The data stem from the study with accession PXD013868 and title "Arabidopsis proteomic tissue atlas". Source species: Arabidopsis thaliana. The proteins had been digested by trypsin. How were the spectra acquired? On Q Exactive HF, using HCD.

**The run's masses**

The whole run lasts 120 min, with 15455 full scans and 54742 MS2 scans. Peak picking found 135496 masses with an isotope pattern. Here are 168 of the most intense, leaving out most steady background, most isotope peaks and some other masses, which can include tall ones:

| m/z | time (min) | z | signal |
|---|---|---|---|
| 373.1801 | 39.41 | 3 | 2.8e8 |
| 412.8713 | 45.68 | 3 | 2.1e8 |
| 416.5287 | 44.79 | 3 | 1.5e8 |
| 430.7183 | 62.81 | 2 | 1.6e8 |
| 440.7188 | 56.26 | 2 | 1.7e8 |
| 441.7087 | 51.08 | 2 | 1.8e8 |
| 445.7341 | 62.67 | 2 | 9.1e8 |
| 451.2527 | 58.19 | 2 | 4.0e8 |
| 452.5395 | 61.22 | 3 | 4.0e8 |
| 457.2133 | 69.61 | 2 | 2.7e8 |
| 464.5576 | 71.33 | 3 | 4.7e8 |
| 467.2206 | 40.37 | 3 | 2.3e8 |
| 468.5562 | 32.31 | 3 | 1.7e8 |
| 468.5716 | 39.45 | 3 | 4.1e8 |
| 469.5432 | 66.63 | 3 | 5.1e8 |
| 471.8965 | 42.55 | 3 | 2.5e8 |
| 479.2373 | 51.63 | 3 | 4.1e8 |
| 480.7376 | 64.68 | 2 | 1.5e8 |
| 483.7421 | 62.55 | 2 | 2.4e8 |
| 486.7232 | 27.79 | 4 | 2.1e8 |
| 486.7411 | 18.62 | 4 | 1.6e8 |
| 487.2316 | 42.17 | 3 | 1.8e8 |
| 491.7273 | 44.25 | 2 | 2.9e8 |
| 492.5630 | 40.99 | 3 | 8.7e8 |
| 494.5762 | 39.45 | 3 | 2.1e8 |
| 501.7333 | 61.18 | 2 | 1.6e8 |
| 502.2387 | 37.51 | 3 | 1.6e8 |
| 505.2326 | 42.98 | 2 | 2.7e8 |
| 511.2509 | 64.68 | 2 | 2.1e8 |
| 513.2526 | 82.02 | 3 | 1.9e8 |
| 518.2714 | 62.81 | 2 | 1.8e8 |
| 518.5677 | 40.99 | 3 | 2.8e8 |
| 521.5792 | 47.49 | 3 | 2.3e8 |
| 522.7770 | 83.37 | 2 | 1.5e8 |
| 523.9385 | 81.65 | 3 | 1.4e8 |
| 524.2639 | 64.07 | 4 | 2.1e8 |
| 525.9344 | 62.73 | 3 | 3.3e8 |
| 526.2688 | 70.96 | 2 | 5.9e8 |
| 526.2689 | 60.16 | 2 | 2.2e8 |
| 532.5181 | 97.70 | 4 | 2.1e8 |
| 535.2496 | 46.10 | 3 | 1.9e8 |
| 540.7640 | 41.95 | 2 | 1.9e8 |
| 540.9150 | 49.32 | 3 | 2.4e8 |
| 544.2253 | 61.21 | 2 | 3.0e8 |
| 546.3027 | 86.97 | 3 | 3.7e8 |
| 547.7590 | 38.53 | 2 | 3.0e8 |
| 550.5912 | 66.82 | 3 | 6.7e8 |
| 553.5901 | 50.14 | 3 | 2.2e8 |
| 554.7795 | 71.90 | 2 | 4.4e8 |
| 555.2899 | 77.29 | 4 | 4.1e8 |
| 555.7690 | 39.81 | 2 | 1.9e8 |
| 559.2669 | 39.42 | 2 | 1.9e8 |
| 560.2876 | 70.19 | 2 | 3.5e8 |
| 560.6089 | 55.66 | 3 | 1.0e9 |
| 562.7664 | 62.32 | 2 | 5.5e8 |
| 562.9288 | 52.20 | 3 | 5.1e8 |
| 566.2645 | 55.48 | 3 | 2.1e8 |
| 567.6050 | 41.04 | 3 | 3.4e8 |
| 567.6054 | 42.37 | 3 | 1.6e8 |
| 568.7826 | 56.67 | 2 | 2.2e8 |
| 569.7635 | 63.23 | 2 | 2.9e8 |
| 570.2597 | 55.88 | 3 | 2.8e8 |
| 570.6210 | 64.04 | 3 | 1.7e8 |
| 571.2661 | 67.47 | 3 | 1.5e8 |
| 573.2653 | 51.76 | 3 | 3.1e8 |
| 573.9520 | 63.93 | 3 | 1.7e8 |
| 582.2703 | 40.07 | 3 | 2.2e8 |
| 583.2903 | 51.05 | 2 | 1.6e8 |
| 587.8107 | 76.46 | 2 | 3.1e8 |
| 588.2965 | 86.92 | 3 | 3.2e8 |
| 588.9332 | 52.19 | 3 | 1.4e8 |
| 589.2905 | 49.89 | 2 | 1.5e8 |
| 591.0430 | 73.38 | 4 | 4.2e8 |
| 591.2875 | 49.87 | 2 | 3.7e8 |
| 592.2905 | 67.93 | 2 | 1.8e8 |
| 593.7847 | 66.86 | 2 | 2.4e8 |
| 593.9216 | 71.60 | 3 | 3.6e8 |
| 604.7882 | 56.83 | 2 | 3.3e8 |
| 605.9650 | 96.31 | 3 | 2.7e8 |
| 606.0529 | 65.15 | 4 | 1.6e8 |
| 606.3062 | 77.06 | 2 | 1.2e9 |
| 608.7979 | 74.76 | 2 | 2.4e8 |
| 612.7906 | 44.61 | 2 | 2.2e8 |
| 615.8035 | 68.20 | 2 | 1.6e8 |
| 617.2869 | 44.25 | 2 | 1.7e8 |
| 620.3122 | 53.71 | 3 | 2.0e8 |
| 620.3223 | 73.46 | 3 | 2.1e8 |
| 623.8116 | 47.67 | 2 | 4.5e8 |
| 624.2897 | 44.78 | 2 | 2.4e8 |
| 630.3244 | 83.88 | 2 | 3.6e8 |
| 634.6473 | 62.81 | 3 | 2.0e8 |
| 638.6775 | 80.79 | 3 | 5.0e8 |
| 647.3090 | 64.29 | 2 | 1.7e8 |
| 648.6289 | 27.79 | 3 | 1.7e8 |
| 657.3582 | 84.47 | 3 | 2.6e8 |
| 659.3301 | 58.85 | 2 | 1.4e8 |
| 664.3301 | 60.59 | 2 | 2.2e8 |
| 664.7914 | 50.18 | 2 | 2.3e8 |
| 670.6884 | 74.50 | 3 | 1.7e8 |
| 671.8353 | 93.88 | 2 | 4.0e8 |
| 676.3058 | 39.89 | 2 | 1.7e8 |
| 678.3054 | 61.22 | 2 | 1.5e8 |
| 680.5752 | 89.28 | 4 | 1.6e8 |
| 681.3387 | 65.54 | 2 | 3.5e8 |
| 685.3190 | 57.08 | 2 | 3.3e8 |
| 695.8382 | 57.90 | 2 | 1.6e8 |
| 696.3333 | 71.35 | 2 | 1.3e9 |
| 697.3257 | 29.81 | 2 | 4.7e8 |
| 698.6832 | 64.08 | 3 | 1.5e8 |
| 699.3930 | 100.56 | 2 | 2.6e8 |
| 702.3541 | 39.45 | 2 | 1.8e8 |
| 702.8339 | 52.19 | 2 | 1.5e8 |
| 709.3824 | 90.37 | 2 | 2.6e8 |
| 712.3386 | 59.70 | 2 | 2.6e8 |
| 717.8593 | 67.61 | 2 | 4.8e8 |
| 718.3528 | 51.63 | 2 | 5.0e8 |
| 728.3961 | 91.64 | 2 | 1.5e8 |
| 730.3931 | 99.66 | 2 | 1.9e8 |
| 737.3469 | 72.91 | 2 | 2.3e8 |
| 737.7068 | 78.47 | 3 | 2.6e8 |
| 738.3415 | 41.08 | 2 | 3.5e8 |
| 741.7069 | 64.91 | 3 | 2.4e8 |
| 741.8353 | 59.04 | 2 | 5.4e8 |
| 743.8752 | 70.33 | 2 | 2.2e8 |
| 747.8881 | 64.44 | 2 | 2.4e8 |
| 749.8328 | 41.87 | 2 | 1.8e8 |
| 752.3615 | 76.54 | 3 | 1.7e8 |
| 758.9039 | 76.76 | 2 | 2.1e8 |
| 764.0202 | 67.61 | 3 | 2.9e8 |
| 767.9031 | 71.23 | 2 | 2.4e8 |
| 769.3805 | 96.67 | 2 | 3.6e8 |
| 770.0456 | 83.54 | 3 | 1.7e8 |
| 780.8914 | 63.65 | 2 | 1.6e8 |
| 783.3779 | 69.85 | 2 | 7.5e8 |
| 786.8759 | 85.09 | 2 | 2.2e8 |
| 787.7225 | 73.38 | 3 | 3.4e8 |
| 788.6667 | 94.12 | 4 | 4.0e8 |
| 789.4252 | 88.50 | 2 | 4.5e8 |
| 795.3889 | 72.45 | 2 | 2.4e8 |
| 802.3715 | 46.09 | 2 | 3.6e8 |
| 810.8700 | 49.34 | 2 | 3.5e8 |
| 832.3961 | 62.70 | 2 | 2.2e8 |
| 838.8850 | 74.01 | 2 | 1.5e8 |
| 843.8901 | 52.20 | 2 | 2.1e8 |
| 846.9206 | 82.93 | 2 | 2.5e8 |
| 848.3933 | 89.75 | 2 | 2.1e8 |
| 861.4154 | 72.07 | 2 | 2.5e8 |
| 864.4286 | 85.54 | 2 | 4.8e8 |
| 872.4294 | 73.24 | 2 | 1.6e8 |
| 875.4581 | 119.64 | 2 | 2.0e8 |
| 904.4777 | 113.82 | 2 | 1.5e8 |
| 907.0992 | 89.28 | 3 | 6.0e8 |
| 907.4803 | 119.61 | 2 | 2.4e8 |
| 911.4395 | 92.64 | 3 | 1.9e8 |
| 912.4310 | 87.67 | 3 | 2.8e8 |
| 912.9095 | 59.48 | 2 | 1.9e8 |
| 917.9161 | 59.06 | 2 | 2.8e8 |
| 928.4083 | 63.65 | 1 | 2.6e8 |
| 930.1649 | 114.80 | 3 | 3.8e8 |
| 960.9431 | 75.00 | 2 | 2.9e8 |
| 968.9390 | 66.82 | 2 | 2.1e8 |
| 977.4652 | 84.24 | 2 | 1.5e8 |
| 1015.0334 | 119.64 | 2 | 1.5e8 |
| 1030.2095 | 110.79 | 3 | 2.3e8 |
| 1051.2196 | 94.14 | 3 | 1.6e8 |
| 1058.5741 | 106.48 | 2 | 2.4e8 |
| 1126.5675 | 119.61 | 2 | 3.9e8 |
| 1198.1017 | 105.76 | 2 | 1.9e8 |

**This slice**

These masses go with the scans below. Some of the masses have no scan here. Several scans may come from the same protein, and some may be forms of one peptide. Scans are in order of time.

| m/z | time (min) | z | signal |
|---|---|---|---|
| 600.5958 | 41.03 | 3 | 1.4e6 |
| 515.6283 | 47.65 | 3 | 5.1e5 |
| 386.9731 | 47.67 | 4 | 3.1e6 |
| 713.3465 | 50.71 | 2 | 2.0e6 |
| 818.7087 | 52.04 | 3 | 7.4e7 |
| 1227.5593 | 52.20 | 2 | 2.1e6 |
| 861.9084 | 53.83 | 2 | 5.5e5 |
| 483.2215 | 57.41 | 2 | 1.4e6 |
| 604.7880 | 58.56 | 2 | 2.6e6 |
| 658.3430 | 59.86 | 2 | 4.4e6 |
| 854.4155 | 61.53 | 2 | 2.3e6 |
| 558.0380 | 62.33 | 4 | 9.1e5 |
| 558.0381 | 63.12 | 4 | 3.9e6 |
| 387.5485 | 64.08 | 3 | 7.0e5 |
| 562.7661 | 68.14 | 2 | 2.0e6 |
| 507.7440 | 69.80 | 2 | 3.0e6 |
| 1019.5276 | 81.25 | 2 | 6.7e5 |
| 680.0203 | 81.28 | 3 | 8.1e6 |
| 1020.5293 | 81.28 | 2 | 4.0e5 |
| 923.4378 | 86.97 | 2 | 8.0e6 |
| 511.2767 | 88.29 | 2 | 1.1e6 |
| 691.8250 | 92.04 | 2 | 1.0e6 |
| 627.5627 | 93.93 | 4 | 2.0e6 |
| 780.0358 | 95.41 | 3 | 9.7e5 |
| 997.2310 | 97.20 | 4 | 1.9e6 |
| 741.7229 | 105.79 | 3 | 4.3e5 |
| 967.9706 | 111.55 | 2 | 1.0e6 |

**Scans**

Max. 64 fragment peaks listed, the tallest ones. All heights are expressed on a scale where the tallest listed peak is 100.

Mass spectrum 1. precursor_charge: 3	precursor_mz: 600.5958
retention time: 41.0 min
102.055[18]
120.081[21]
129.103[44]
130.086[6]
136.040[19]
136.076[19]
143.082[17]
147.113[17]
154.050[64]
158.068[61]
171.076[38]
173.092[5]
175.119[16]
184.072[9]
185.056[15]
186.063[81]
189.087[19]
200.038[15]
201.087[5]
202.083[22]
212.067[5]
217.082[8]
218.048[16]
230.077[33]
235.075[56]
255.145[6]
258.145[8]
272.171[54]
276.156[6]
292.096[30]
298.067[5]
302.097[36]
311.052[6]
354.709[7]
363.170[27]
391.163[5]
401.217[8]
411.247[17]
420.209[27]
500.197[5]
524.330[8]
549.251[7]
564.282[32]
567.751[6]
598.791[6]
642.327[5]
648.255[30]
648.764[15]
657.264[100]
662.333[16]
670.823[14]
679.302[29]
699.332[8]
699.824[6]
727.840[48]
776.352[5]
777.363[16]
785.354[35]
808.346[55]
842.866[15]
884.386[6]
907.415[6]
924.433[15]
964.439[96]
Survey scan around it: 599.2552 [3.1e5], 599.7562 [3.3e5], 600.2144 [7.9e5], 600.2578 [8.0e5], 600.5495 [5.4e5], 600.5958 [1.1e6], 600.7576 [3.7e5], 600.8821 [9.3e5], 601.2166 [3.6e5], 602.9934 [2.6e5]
Marked peaks:
- y1, 147.113
- y2, 276.156
- y4, 420.209
- y5, 549.251
- y6, 662.333
- y7, 777.363
- y8, 924.433
- y11 2+, 598.791
- y13 2+, 670.823
- y14 2+, 699.332
- y15 2+, 727.840
- y16 2+, 785.354
- y17 2+, 842.866
- b2, 230.077
- y1-H2O, 129.103
- y1-NH3, 130.086
- y2-H2O, 258.145
- y3-H2O 2+, 173.092
- y16-H2O 2+, 776.352
- b2-H2O, 212.067
- a2, 202.083
- immonium E, 102.055
- immonium F, 120.081
Candidates, best first:
1) NDDGGGSGSKFDLEGSEK at M+1 (confidence 0.99)
Protein: Serine/threonine-protein kinase PBS1 (PBS1, Q9FE20)

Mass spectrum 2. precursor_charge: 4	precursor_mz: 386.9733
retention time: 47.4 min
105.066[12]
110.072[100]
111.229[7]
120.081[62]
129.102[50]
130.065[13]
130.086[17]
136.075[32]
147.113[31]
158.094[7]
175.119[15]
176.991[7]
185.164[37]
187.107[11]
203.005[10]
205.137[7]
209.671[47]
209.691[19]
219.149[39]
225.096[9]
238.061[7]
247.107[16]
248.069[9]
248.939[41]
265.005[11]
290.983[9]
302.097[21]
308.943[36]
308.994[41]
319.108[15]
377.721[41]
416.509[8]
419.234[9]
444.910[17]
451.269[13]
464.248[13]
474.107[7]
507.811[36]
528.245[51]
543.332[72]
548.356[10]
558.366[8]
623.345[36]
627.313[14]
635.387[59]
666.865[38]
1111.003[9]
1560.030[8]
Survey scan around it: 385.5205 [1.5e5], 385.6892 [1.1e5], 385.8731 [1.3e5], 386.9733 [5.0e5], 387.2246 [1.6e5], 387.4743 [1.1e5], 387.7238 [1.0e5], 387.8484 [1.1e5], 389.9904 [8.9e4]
Marked peaks:
- y1, 175.119
- y3, 419.234
- y7 2+, 451.269
- y8 2+, 507.811
- y9 2+, 543.332
- y10 2+, 623.345
- y11 2+, 666.865
- y11 3+, 444.910
- y1-NH3, 158.094
- b7-H2O 2+, 377.721
- a2, 185.164
- int SC[+57.0215]A, 319.108
- immonium F, 120.081
Candidates, best first:
1) VLSC[+57.0215]AIKPTRPFR (confidence 0.99)
Protein: Actin-interacting protein 1-2 (AIP1-2, Q9LV35)

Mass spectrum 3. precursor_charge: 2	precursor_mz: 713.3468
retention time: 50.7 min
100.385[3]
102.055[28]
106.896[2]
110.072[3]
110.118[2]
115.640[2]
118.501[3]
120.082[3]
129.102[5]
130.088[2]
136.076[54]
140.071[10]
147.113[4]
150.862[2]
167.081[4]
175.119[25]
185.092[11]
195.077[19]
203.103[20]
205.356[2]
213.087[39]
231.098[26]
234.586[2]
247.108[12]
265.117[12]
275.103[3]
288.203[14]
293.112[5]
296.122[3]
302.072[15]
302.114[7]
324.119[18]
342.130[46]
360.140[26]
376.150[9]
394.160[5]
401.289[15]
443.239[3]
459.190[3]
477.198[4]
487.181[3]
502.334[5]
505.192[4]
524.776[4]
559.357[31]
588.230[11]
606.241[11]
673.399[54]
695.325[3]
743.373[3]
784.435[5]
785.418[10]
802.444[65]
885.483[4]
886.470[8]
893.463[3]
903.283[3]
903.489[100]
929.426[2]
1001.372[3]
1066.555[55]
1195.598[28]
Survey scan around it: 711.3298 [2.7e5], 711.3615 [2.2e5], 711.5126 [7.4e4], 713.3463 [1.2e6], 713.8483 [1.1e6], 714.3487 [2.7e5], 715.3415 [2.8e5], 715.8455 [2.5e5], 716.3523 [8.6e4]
Marked peaks:
- y1, 175.119
- y2, 288.203
- y3, 401.289
- y4, 502.334
- y5, 559.357
- y6, 673.399
- y7, 802.444
- y8, 903.489
- y9, 1066.555
- y10, 1195.598
- b2, 231.098
- b3, 360.140
- y7-H2O, 784.435
- y7-NH3, 785.418
- y8-H2O, 885.483
- y8-NH3, 886.470
- y8-H2O 2+, 443.239
- y9-H2O 2+, 524.776
- b2-H2O, 213.087
- b3-H2O, 342.130
- b4-H2O, 505.192
- b5-H2O, 606.241
- a1, 102.055
- a2, 203.103
- int YT-H2O, 247.108
- int YT, 265.117
- int EY-H2O, 275.103
- int EY, 293.112
- int TEY-H2O, 376.150
- int TEY, 394.160
- immonium Y, 136.076
Candidates, best first:
1) ETEYTENGTLIR (confidence 0.99)
Protein: GTP binding protein-like (HFLX, Q9FJM0)

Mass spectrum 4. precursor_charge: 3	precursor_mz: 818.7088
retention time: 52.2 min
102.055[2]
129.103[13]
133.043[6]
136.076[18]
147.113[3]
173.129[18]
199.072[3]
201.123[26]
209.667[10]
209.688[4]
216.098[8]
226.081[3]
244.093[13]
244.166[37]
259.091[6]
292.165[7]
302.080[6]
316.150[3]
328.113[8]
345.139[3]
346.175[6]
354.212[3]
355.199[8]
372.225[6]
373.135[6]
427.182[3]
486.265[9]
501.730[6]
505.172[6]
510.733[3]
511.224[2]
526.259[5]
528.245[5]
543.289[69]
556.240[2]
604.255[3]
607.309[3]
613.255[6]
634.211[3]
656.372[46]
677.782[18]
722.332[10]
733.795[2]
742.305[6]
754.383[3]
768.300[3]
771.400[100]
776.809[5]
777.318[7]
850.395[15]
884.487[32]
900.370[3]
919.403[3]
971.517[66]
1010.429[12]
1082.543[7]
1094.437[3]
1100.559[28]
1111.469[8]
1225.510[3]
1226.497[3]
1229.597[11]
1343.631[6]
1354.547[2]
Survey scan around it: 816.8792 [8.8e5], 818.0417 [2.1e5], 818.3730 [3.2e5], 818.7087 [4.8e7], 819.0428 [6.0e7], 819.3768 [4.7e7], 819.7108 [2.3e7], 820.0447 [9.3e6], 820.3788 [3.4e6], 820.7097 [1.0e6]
Marked peaks:
- y1, 147.113
- y2, 244.166
- y3, 372.225
- y4, 486.265
- y5, 543.289
- y6, 656.372
- y7, 771.400
- y8, 884.487
- y9, 971.517
- y10, 1100.559
- y11, 1229.597
- b2, 201.123
- b5, 607.309
- b6, 722.332
- b7, 850.395
- b8, 1010.429
- b9, 1111.469
- b9 2+, 556.240
- b10, 1225.510
- b11, 1354.547
- b11 2+, 677.782
- b12 2+, 742.305
- y1-H2O, 129.103
- y3-H2O, 354.212
- y3-NH3, 355.199
- y5-NH3, 526.259
- y10-H2O, 1082.543
- b3-H2O, 346.175
- b9-NH3, 1094.437
- b10-H2O 2+, 604.255
- b12-NH3 2+, 733.795
- b13-H2O 2+, 776.809
- a2, 173.129
- int TN, 216.098
- int DQ, 244.093
- int EE, 259.091
- int YK, 292.165
- int SID, 316.150
- int TNE, 345.139
- int NEE, 373.135
- int DQC[+57.0215]T, 505.172
- immonium E, 102.055
- immonium C(cam), 133.043
- immonium Y, 136.076
- b13-H2O 2+ M+1, 777.318
Candidates, best first:
1) ISYKDDQC[+57.0215]TNEESIDIGNQPK (confidence 0.99)
Protein: Actin-interacting protein 1-2 (AIP1-2, Q9LV35)

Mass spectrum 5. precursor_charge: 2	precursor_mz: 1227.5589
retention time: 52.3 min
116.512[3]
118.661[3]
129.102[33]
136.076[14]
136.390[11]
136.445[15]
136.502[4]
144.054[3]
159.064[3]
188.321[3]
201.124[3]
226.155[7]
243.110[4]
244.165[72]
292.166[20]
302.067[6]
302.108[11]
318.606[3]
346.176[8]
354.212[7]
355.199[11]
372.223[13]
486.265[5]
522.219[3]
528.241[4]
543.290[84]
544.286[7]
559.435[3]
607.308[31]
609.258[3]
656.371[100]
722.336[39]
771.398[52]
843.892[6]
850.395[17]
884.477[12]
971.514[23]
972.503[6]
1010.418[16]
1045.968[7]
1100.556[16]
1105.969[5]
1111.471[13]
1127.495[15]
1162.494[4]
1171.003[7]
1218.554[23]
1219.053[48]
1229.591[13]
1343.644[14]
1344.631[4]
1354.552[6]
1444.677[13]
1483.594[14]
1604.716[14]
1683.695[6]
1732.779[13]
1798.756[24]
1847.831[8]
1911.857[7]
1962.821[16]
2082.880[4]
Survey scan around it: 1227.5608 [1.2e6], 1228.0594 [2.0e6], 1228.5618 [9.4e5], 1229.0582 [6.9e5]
Same neutral mass as scan 4, in a different charge state and at about the same time. Shared peaks include scan 4's y4, y5, y6, y7, y8, y9, y10 and y11.
Marked peaks:
- y2, 244.165
- y3, 372.223
- y4, 486.265
- y5, 543.290
- y6, 656.371
- y7, 771.398
- y8, 884.477
- y9, 971.514
- y10, 1100.556
- y11, 1229.591
- y12, 1343.644
- y13, 1444.677
- y14, 1604.716
- y15, 1732.779
- y16, 1847.831
- y17, 1962.821
- y18 2+, 1045.968
- y19 2+, 1127.495
- y20 2+, 1171.003
- b2, 201.124
- b5, 607.308
- b6, 722.336
- b7, 850.395
- b8, 1010.418
- b9, 1111.471
- b11, 1354.552
- b12, 1483.594
- b14, 1683.695
- b15, 1798.756
- b18, 2082.880
- b19 2+, 1105.969
- y1-H2O, 129.102
- y2-H2O, 226.155
- y3-H2O, 354.212
- y3-NH3, 355.199
- y20-NH3 2+, 1162.494
- b3-H2O, 346.176
- precursor-H2O 2+, 1218.554
- precursor-NH3 2+, 1219.053
- int NQ, 243.110
- int YK, 292.166
- int YKDD, 522.219
- immonium Y, 136.076
Candidates, best first:
1) ISYKDDQC[+57.0215]TNEESIDIGNQPK (confidence 0.99)
Protein: Actin-interacting protein 1-2 (AIP1-2, Q9LV35)

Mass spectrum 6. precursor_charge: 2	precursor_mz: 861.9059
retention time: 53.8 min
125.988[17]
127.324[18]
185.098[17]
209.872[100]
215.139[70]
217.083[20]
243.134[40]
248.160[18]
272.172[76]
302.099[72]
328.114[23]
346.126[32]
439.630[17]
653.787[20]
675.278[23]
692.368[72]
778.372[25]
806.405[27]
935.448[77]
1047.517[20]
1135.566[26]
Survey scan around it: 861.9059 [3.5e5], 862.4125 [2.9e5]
Marked peaks:
- y2, 248.160
- y6, 692.368
- y7, 806.405
- y8, 935.448
- y10, 1135.566
- b2, 243.134
- b6, 675.278
- a2, 215.139
- int ES, 217.083
- int ESE-H2O, 328.114
- int ESE, 346.126
Candidates, best first:
1) LESEESIENPSM[+15.9949]ITK (confidence 0.99)
Protein: Sister chromatid cohesion protein SCC2 (SCC2, A5HEI1)

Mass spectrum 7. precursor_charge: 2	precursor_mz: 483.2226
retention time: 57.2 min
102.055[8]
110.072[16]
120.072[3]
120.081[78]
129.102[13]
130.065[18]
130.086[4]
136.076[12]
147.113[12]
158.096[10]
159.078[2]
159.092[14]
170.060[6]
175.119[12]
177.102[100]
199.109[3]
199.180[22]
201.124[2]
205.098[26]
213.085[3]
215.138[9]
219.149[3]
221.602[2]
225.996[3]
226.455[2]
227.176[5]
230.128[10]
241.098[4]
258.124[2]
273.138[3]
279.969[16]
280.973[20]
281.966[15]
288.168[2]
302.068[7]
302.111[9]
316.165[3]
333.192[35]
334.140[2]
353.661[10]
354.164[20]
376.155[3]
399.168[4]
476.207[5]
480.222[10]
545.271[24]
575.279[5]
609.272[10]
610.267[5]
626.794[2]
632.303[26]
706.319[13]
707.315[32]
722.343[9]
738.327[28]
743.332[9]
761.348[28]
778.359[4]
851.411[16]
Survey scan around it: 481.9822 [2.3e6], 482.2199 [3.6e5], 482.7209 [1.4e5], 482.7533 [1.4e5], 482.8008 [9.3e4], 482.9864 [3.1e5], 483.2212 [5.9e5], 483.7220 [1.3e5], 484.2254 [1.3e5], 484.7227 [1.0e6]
Marked peaks:
- y1, 147.113
- y2, 333.192
- y4, 545.271
- y4 2+, 273.138
- y5, 632.303
- y6, 761.348
- b2, 205.098
- b3, 334.140
- y1-H2O, 129.102
- y1-NH3, 130.086
- y2-NH3, 316.165
- y6-H2O, 743.332
- a2, 177.102
- int PD, 213.085
- int DW, 302.111
- int PDW, 399.168
- immonium E, 102.055
- immonium F, 120.081
- immonium W, 159.092
Candidates, best first:
1) GFESPDWK (confidence 0.99)
Protein: Protein MOR1 (MOR1, Q94FN2)

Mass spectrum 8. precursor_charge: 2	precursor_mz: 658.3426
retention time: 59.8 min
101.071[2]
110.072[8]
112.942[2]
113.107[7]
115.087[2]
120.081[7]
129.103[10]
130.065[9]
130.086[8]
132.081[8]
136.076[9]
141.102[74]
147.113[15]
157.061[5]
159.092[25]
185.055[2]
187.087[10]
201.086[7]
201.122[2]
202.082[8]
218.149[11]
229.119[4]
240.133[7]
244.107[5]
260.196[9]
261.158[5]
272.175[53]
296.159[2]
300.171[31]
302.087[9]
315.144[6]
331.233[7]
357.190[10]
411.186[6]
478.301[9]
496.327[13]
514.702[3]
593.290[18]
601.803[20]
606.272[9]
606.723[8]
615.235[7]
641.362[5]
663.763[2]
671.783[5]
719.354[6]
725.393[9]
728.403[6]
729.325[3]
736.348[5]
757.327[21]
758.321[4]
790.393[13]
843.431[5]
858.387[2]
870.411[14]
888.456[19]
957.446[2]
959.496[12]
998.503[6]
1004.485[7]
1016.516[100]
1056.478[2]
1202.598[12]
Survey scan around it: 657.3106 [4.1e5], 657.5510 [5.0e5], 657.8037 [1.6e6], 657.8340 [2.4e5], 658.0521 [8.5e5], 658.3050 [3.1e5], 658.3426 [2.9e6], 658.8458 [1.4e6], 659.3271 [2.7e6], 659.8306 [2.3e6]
Marked peaks:
- y1, 147.113
- y2, 260.196
- y4, 496.327
- y6, 725.393
- y7, 888.456
- y8, 959.496
- y9, 1016.516
- y10, 1202.598
- y10 2+, 601.803
- b2, 300.171
- b3, 357.190
- b9, 1056.478
- y1-H2O, 129.103
- y1-NH3, 130.086
- y9-H2O, 998.503
- y10-NH3 2+, 593.290
- a2, 272.175
- int WG, 244.107
- int WGA, 315.144
- immonium H, 110.072
- immonium Y, 136.076
- immonium W, 159.092
Candidates, best first:
1) IWGAYNDHVLK (confidence 0.99)
Protein: Actin-interacting protein 1-2 (AIP1-2, Q9LV35)
Probable co-eluting peptide: SNGSDDHHNHQLLSQNDSYFLAK (4+), giving b2 202.082, y2 218.149, y3 331.233, y4 478.301, y5 641.362, y6 728.403, y7 843.431

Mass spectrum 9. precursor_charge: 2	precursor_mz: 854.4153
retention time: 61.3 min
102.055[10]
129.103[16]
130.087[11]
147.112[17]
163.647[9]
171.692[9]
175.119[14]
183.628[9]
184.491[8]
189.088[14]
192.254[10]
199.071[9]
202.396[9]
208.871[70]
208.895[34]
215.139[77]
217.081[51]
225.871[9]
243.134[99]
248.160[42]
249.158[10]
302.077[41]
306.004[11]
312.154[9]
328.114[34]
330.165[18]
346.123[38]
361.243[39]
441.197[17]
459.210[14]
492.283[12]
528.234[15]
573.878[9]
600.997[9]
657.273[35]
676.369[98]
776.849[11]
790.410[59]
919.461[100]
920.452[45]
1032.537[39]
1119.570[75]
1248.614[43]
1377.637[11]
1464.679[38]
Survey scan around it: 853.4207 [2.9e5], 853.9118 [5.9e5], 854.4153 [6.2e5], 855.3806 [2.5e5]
Marked peaks:
- y1, 147.112
- y2, 248.160
- y3, 361.243
- y4, 492.283
- y6, 676.369
- y7, 790.410
- y8, 919.461
- y9, 1032.537
- y10, 1119.570
- y11, 1248.614
- y13, 1464.679
- b2, 243.134
- b3, 330.165
- b4, 459.210
- y1-H2O, 129.103
- y1-NH3, 130.087
- b3-H2O, 312.154
- b4-H2O, 441.197
- b6-H2O, 657.273
- a2, 215.139
- int ES-CO, 189.088
- int ES-H2O, 199.071
- int ES, 217.081
- int ESE-H2O, 328.114
- int ESE, 346.123
- immonium E, 102.055
Candidates, best first:
1) LESEESIENPSMITK at M+1 (confidence 0.99)
Protein: Sister chromatid cohesion protein SCC2 (SCC2, A5HEI1)

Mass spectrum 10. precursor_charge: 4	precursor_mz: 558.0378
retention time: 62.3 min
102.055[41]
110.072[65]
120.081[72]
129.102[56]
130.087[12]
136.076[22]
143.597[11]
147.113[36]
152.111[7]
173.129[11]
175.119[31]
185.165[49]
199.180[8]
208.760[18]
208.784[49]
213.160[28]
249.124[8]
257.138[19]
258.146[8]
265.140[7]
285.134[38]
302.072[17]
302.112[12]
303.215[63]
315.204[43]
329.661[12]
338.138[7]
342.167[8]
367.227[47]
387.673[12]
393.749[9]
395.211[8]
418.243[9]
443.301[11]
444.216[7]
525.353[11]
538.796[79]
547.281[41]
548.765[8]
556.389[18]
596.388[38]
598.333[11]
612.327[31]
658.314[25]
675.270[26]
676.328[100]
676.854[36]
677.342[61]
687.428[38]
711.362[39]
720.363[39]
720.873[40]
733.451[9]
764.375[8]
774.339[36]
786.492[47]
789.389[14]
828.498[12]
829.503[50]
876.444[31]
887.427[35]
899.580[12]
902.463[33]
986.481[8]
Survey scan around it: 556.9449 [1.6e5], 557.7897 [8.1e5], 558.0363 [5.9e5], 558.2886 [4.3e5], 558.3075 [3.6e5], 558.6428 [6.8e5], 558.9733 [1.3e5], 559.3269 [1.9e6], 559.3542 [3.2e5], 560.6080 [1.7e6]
Marked peaks:
- y1, 175.119
- y2, 303.215
- y2 2+, 152.111
- y3, 418.243
- y4, 547.281
- y5, 676.328
- y6 2+, 395.211
- y7, 876.444
- b5, 525.353
- b6, 596.388
- b7, 733.451
- b7 2+, 367.227
- b10 2+, 538.796
- b11 2+, 612.327
- b12 2+, 676.854
- b13 2+, 720.363
- y2-NH3 2+, 143.597
- y4-H2O 2+, 265.140
- y5-H2O, 658.314
- y5-H2O 2+, 329.661
- b13-H2O 2+, 711.362
- int IV-CO, 185.165
- int IV, 213.160
- immonium E, 102.055
- immonium H, 110.072
- immonium F, 120.081
Candidates, best first:
1) RIVGVAHVEDFESIEEDKR at M+1 (confidence 0.99)
Protein: Methylthioribose kinase (MTK, Q9C6D2)

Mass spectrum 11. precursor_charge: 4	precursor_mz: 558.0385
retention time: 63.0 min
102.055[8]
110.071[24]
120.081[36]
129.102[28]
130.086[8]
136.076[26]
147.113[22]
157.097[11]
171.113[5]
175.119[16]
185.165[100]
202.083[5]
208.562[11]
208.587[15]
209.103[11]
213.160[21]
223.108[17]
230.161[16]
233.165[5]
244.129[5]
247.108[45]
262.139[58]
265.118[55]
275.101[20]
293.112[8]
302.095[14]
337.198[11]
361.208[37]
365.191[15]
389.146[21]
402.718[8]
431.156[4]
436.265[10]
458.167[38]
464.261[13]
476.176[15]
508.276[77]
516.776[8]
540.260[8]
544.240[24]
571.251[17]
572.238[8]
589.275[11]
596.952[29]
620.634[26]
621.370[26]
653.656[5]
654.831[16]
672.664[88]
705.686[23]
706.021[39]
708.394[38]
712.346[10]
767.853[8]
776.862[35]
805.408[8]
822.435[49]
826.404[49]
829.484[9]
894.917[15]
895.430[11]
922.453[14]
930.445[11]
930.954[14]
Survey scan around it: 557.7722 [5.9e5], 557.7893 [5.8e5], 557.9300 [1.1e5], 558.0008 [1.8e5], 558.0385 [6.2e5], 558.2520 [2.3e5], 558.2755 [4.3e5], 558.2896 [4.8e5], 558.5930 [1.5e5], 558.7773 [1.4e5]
Marked peaks:
- y1, 175.119
- y3 2+, 230.161
- y8 2+, 516.776
- y10 2+, 654.831
- y11 2+, 712.346
- y12 2+, 776.862
- y13 2+, 826.404
- y14 3+, 596.952
- y15 2+, 930.445
- y15 3+, 620.634
- y16 3+, 653.656
- y17 3+, 672.664
- y18 3+, 705.686
- b2, 213.160
- y12-H2O 2+, 767.853
- a2, 185.165
- int GVAH, 365.191
- immonium E, 102.055
- immonium H, 110.071
- immonium F, 120.081
- y18 3+ M+1, 706.021
- y15 2+ M+1, 930.954
Candidates, best first:
1) IVGVAHVEDFESIEEDKRR at M+1 (confidence 0.99)
Protein: Methylthioribose kinase (MTK, Q9C6D2)

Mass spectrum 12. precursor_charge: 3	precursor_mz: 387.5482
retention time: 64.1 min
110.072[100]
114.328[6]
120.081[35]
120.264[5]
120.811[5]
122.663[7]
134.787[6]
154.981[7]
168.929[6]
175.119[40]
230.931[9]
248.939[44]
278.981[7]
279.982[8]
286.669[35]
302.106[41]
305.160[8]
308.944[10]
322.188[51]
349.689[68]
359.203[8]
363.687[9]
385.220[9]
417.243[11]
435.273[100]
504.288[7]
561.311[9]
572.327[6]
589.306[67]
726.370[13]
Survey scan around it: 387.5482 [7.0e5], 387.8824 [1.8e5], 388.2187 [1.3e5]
Marked peaks:
- y1, 175.119
- y2, 322.188
- y3, 435.273
- y4, 572.327
- y4 2+, 286.669
- b3, 385.220
- b5, 589.306
- b6, 726.370
- b6 2+, 363.687
- y2-NH3, 305.160
- a5, 561.311
- immonium H, 110.072
- immonium F, 120.081
Candidates, best first:
1) LRDFGHLFR (confidence 0.99)
Protein: Protein MOR1 (MOR1, Q94FN2)

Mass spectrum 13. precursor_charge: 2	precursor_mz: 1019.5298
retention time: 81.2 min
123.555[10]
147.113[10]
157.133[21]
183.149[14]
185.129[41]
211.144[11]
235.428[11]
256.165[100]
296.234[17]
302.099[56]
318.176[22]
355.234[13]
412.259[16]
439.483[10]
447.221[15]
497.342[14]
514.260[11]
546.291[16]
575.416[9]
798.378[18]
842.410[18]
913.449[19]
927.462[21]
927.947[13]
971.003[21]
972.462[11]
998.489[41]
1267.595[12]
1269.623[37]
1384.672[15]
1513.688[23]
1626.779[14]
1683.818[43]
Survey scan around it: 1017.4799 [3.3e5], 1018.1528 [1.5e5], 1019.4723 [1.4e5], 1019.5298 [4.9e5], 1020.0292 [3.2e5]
Marked peaks:
- y1, 147.113
- y3, 318.176
- y4, 447.221
- y5, 546.291
- y7, 798.378
- y9, 998.489
- y12, 1269.623
- y13, 1384.672
- y14, 1513.688
- y15, 1626.779
- y16, 1683.818
- y16 2+, 842.410
- b2, 185.129
- b3, 256.165
- b4, 355.234
- b5, 412.259
- b10, 927.462
- a2, 157.133
- int EDG, 302.099
Candidates, best first:
1) AIAVGLEDGTISLHDVENGK (confidence 0.99)
Protein: Anaphase-promoting complex subunit 4 (APC4, O65418)

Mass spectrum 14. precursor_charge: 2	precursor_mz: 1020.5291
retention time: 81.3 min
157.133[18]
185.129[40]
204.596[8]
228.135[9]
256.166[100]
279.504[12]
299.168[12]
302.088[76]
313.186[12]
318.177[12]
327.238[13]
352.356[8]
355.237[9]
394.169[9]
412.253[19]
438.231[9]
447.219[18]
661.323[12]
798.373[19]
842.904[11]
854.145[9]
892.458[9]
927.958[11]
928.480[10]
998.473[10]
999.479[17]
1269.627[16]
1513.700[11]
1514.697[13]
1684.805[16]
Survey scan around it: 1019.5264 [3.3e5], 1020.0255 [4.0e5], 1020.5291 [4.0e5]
Marked peaks:
- y3, 318.177
- y4, 447.219
- y6, 661.323
- y7, 798.373
- y9, 998.473
- y12, 1269.627
- y14, 1513.700
- b2, 185.129
- b3, 256.166
- b4, 355.237
- b5, 412.253
- a2, 157.133
- a4, 327.238
- int AVG, 228.135
- y9 M+1, 999.479
- y14 M+1, 1514.697
Candidates, best first:
1) AIAVGLEDGTISLHDVENGK at M+2 (confidence 0.99)
Protein: Anaphase-promoting complex subunit 4 (APC4, O65418)

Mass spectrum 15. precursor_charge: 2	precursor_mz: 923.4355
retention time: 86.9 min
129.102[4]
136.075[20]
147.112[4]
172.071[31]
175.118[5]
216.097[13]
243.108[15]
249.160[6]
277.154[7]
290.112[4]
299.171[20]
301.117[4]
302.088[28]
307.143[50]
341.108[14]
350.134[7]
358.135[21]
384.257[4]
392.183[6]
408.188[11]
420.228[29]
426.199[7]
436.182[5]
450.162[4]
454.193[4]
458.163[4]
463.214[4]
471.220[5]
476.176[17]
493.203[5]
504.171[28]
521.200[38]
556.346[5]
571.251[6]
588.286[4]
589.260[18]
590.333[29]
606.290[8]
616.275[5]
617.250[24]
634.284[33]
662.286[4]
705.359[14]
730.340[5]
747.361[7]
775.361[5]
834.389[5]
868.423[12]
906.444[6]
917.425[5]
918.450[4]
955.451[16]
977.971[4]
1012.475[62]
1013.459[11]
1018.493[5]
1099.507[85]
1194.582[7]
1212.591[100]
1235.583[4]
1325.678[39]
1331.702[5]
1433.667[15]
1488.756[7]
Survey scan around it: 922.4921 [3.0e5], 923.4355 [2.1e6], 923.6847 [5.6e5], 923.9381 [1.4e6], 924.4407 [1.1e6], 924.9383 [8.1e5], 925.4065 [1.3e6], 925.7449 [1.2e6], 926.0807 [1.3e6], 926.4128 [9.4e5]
Marked peaks:
- y1, 147.112
- y2, 307.143
- y3, 420.228
- y5, 590.333
- y6, 705.359
- y7, 868.423
- y8, 955.451
- y9, 1012.475
- y10, 1099.507
- y11, 1212.591
- y12, 1325.678
- y13, 1488.756
- b2, 172.071
- b3, 243.108
- b4, 358.135
- b5, 521.200
- b6, 634.284
- b7, 747.361
- b8, 834.389
- y1-H2O, 129.102
- y2-NH3, 290.112
- y11-H2O, 1194.582
- b4-NH3, 341.108
- b5-NH3, 504.171
- b6-H2O, 616.275
- b6-NH3, 617.250
- b7-NH3, 730.340
- a5, 493.203
- a6, 606.290
- int YI-CO, 249.160
- int YI, 277.154
- int ADY, 350.134
- int DYI, 392.183
- immonium Y, 136.075
Candidates, best first:
1) GNADYILSGSYDGLIC[+57.0215]K (confidence 0.99)
Protein: Actin-interacting protein 1-2 (AIP1-2, Q9LV35)

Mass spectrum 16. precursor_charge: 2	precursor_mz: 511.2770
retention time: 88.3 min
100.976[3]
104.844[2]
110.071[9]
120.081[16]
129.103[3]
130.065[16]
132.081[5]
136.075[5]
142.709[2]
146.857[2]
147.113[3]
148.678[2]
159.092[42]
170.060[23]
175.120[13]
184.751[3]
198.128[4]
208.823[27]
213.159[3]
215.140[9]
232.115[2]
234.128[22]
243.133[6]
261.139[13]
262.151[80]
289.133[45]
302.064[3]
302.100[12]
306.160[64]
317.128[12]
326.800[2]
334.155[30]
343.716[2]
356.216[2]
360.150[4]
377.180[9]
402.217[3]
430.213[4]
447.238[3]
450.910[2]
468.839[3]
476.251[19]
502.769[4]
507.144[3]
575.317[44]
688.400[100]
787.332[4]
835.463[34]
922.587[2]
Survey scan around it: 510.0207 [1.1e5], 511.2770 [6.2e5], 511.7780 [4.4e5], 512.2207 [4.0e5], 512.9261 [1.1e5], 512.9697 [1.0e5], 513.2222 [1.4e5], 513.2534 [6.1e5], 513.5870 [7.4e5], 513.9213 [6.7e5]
Marked peaks:
- y1, 175.120
- y2, 262.151
- y3, 377.180
- y4, 476.251
- y5, 575.317
- y6, 688.400
- y7, 835.463
- b2, 334.155
- b3, 447.238
- y3-NH3, 360.150
- a2, 306.160
- precursor-NH3 2+, 502.769
- int LV, 213.159
- immonium F, 120.081
- immonium W, 159.092
Candidates, best first:
1) WFLVVDSR (confidence 0.99)
Protein: F-box protein (DUF295) (ATFDB2, Q9SXC7)

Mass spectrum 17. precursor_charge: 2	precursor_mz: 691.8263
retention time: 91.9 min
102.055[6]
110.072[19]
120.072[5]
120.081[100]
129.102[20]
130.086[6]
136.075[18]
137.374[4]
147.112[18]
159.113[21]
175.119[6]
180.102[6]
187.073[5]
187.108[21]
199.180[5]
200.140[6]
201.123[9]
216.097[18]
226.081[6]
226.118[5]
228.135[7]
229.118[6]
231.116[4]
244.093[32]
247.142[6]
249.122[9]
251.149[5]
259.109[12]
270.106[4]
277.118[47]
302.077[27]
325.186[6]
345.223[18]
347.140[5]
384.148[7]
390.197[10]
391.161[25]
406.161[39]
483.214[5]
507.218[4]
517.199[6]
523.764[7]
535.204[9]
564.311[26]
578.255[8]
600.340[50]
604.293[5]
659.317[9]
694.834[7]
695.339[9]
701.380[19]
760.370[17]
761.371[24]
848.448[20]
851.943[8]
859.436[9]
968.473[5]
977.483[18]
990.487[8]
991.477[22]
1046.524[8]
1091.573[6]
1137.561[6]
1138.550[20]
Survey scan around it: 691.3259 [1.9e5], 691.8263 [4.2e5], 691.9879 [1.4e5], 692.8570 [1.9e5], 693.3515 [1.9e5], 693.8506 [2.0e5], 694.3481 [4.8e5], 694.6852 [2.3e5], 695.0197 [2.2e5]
Marked peaks:
- y1, 147.112
- y3, 390.197
- y5, 600.340
- y6, 701.380
- y7, 848.448
- y8, 977.483
- b2, 277.118
- b3, 406.161
- b4, 535.204
- y1-H2O, 129.102
- y1-NH3, 130.086
- b2-H2O, 259.109
- b4-H2O, 517.199
- a1, 102.055
- a2, 249.122
- int LN-CO, 200.140
- int LN, 228.135
- int PLN, 325.186
- immonium F, 120.081
Candidates, best first:
1) [+42.0106]-SFEEFTPLNEK (confidence 0.99)
Protein: Methylthioribose kinase (MTK, Q9C6D2)
Probable co-eluting peptide: NEFMVNWDGLR (2+), giving y1 175.119, b2 244.093, y3 345.223, b3 391.161, y6 760.370, y7 859.436, y8 990.487

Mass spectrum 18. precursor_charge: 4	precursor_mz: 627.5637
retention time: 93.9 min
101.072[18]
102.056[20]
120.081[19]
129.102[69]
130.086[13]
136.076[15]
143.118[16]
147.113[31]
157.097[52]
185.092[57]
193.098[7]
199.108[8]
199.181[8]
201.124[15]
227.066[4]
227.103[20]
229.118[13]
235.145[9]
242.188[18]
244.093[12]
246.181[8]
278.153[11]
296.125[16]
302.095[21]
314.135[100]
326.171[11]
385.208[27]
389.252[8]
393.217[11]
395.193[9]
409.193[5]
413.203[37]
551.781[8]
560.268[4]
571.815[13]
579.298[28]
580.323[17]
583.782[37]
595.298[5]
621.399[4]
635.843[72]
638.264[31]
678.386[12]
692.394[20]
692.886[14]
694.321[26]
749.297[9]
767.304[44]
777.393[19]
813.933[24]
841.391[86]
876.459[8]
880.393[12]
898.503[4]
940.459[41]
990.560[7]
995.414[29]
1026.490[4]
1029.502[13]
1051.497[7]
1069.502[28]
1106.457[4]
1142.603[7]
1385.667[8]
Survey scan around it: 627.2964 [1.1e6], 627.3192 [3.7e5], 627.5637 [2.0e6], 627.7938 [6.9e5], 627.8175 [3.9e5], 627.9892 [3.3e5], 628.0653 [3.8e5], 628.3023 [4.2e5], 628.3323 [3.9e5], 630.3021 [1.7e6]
Marked peaks:
- y1, 147.113
- y2, 278.153
- y3, 409.193
- y5, 638.264
- y6, 767.304
- y7, 880.393
- y8, 995.414
- b2, 242.188
- b3, 389.252
- b9, 1142.603
- b9 2+, 571.815
- b10 2+, 635.843
- b11 2+, 692.394
- b13 2+, 813.933
- y1-H2O, 129.102
- y1-NH3, 130.086
- y6-H2O, 749.297
- y9-NH3, 1106.457
- b7-H2O, 898.503
- immonium Q, 101.072
- immonium E, 102.056
- immonium F, 120.081
Candidates, best first:
1) IKFEELRPEQIQDLENDMMK at M+1 (confidence 0.99)
Protein: Protein MOR1 (MOR1, Q94FN2)

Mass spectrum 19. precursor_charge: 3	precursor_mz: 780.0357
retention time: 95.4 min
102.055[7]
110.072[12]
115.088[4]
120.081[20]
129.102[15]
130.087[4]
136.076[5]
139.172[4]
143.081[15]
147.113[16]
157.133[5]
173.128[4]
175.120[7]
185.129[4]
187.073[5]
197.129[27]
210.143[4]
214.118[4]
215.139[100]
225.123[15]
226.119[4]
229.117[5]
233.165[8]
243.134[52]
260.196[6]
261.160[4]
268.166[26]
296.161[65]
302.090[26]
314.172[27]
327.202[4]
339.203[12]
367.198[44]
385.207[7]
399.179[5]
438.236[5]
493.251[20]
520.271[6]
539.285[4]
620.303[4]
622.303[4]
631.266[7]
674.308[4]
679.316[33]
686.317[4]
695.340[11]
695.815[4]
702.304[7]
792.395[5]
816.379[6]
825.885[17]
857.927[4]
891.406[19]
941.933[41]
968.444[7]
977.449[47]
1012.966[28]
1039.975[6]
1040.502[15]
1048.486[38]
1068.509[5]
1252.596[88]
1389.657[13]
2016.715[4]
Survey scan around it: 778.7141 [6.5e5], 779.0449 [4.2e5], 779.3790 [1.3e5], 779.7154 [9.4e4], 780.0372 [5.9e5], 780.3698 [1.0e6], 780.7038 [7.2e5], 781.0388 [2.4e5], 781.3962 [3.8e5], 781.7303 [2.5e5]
Marked peaks:
- y1, 175.120
- y5, 493.251
- y7, 679.316
- y8, 792.395
- y12, 1252.596
- y13, 1389.657
- y15 2+, 825.885
- y16 2+, 891.406
- y17 2+, 941.933
- y18 2+, 977.449
- y19 2+, 1012.966
- y20 2+, 1048.486
- b2, 243.134
- b3, 314.172
- b4, 385.207
- y18-H2O 2+, 968.444
- y20-NH3 2+, 1039.975
- b2-H2O, 225.123
- b3-H2O, 296.161
- b4-H2O, 367.198
- b5-H2O, 438.236
- b6-H2O, 539.285
- a1, 102.055
- a2, 215.139
- int AA-CO, 115.088
- int AA, 143.081
- int LA-CO, 157.133
- int LA, 185.129
- int GE, 187.073
- int AAA, 214.118
- int FL-CO, 233.165
- int FL, 261.160
- int LAAA, 327.202
- int NFH, 399.179
- immonium H, 110.072
- immonium F, 120.081
Candidates, best first:
1) ELAAATMNFHPDTFLGEGGFGR (confidence 0.99)
Protein: Serine/threonine-protein kinase PBS1 (PBS1, Q9FE20)

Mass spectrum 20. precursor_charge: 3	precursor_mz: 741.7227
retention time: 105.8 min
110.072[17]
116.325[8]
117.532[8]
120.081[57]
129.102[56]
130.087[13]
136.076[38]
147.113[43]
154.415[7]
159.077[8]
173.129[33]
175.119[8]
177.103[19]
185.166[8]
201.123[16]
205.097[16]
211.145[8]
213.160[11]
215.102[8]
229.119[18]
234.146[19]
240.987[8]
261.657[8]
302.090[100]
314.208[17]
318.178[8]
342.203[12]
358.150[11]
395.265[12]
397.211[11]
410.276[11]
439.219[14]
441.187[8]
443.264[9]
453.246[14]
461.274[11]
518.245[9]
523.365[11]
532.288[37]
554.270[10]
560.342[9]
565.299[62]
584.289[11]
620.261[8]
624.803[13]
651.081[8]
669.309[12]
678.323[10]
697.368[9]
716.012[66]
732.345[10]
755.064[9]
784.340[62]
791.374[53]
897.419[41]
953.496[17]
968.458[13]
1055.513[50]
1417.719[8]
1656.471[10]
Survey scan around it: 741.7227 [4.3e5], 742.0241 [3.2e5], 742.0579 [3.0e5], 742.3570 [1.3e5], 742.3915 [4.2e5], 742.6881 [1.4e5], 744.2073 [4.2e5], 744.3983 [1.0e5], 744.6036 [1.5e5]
Marked peaks:
- y1, 147.113
- y3, 439.219
- y5, 669.309
- y6, 784.340
- y7, 897.419
- y8, 968.458
- y17 2+, 953.496
- b2, 205.097
- b3, 318.178
- y1-H2O, 129.102
- y1-NH3, 130.087
- a2, 177.103
- int LLS, 314.208
- int PALL, 395.265
- int KPAL, 410.276
- immonium F, 120.081
- immonium Y, 136.076
Candidates, best first:
1) GFLNDVKPALLSALDTEYEK (confidence 0.90)
Protein: Protein MOR1 (MOR1, Q94FN2)

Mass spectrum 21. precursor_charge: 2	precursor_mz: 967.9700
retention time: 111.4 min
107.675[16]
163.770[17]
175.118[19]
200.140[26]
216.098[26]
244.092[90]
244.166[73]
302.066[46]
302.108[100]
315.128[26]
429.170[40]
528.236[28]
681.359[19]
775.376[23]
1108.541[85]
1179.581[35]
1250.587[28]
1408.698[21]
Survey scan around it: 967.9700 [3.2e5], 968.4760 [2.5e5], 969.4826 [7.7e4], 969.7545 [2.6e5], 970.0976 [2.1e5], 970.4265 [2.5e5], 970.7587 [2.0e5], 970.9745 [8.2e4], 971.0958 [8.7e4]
Marked peaks:
- y2, 244.166
- y7, 775.376
- y10, 1108.541
- y11, 1179.581
- b2, 244.092
- b3, 315.128
- b4, 429.170
- b5, 528.236
- a2, 216.098
Candidates, best first:
1) NEANVDLASVFDSITDPK (confidence 0.90)
Protein: Protein MOR1 (MOR1, Q94FN2)

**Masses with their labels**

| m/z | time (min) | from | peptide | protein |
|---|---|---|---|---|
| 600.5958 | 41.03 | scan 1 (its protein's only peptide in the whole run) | NDDGGGSGSKFDLEGSEK at M+1 | PBS1 (rests on one peptide) |
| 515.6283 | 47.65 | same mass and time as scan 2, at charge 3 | VLSC[+57.0215]AIKPTRPFR | AIP1-2 |
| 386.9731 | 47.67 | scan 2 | VLSC[+57.0215]AIKPTRPFR | AIP1-2 |
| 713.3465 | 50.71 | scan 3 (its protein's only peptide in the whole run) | ETEYTENGTLIR | HFLX (rests on one peptide) |
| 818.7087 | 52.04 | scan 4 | ISYKDDQC[+57.0215]TNEESIDIGNQPK | AIP1-2 |
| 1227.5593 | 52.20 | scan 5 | ISYKDDQC[+57.0215]TNEESIDIGNQPK | AIP1-2 |
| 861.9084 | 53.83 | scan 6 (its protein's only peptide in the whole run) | LESEESIENPSM[+15.9949]ITK | SCC2 (rests on one peptide) |
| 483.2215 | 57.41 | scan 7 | GFESPDWK | MOR1 |
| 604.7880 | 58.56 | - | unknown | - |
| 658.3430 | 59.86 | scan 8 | IWGAYNDHVLK | AIP1-2 |
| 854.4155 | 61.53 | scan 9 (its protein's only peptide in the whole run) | LESEESIENPSMITK at M+1 | SCC2 (rests on one peptide) |
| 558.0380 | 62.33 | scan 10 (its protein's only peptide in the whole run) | RIVGVAHVEDFESIEEDKR at M+1 | MTK (rests on one peptide) |
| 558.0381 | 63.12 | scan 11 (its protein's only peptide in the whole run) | IVGVAHVEDFESIEEDKRR at M+1 | MTK (rests on one peptide) |
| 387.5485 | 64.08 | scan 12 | LRDFGHLFR | MOR1 |
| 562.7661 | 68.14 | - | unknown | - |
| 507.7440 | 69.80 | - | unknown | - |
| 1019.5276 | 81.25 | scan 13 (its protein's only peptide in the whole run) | AIAVGLEDGTISLHDVENGK | APC4 (rests on one peptide) |
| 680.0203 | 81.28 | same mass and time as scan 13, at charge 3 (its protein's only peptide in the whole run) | AIAVGLEDGTISLHDVENGK | APC4 (rests on one peptide) |
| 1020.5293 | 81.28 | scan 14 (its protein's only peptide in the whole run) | AIAVGLEDGTISLHDVENGK at M+2 | APC4 (rests on one peptide) |
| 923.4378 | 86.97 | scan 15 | GNADYILSGSYDGLIC[+57.0215]K | AIP1-2 |
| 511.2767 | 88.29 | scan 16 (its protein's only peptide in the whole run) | WFLVVDSR | ATFDB2 (rests on one peptide) |
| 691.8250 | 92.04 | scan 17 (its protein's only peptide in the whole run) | [+42.0106]-SFEEFTPLNEK | MTK (rests on one peptide) |
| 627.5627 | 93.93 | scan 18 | IKFEELRPEQIQDLENDMMK at M+1 | MOR1 |
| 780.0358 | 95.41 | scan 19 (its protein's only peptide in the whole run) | ELAAATMNFHPDTFLGEGGFGR | PBS1 (rests on one peptide) |
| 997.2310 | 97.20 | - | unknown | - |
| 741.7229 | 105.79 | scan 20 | GFLNDVKPALLSALDTEYEK | MOR1 |
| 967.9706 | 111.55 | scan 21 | NEANVDLASVFDSITDPK | MOR1 |

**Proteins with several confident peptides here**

- Scans 1 and 19: 2 peptides of Serine/threonine-protein kinase PBS1 (PBS1, Q9FE20). These scans cover residues 78-99 and 390-407 of its 456 residues.
- Scans 2, 4, 5, 8 and 15: 4 peptides of Actin-interacting protein 1-2 (AIP1-2, Q9LV35). These scans cover residues 82-92, 147-159, 335-351 and 392-412 of its 609 residues.
- Scans 7, 12, 18, 20 and 21: 5 peptides of Protein MOR1 (MOR1, Q94FN2). These scans cover residues 30-47, 51-59, 797-816, 861-868 and 1151-1170 of its 1978 residues.
- Scans 10, 11 and 17: 3 peptides of Methylthioribose kinase (MTK, Q9C6D2). These scans cover residues 2-12 and 366-385 of its 420 residues.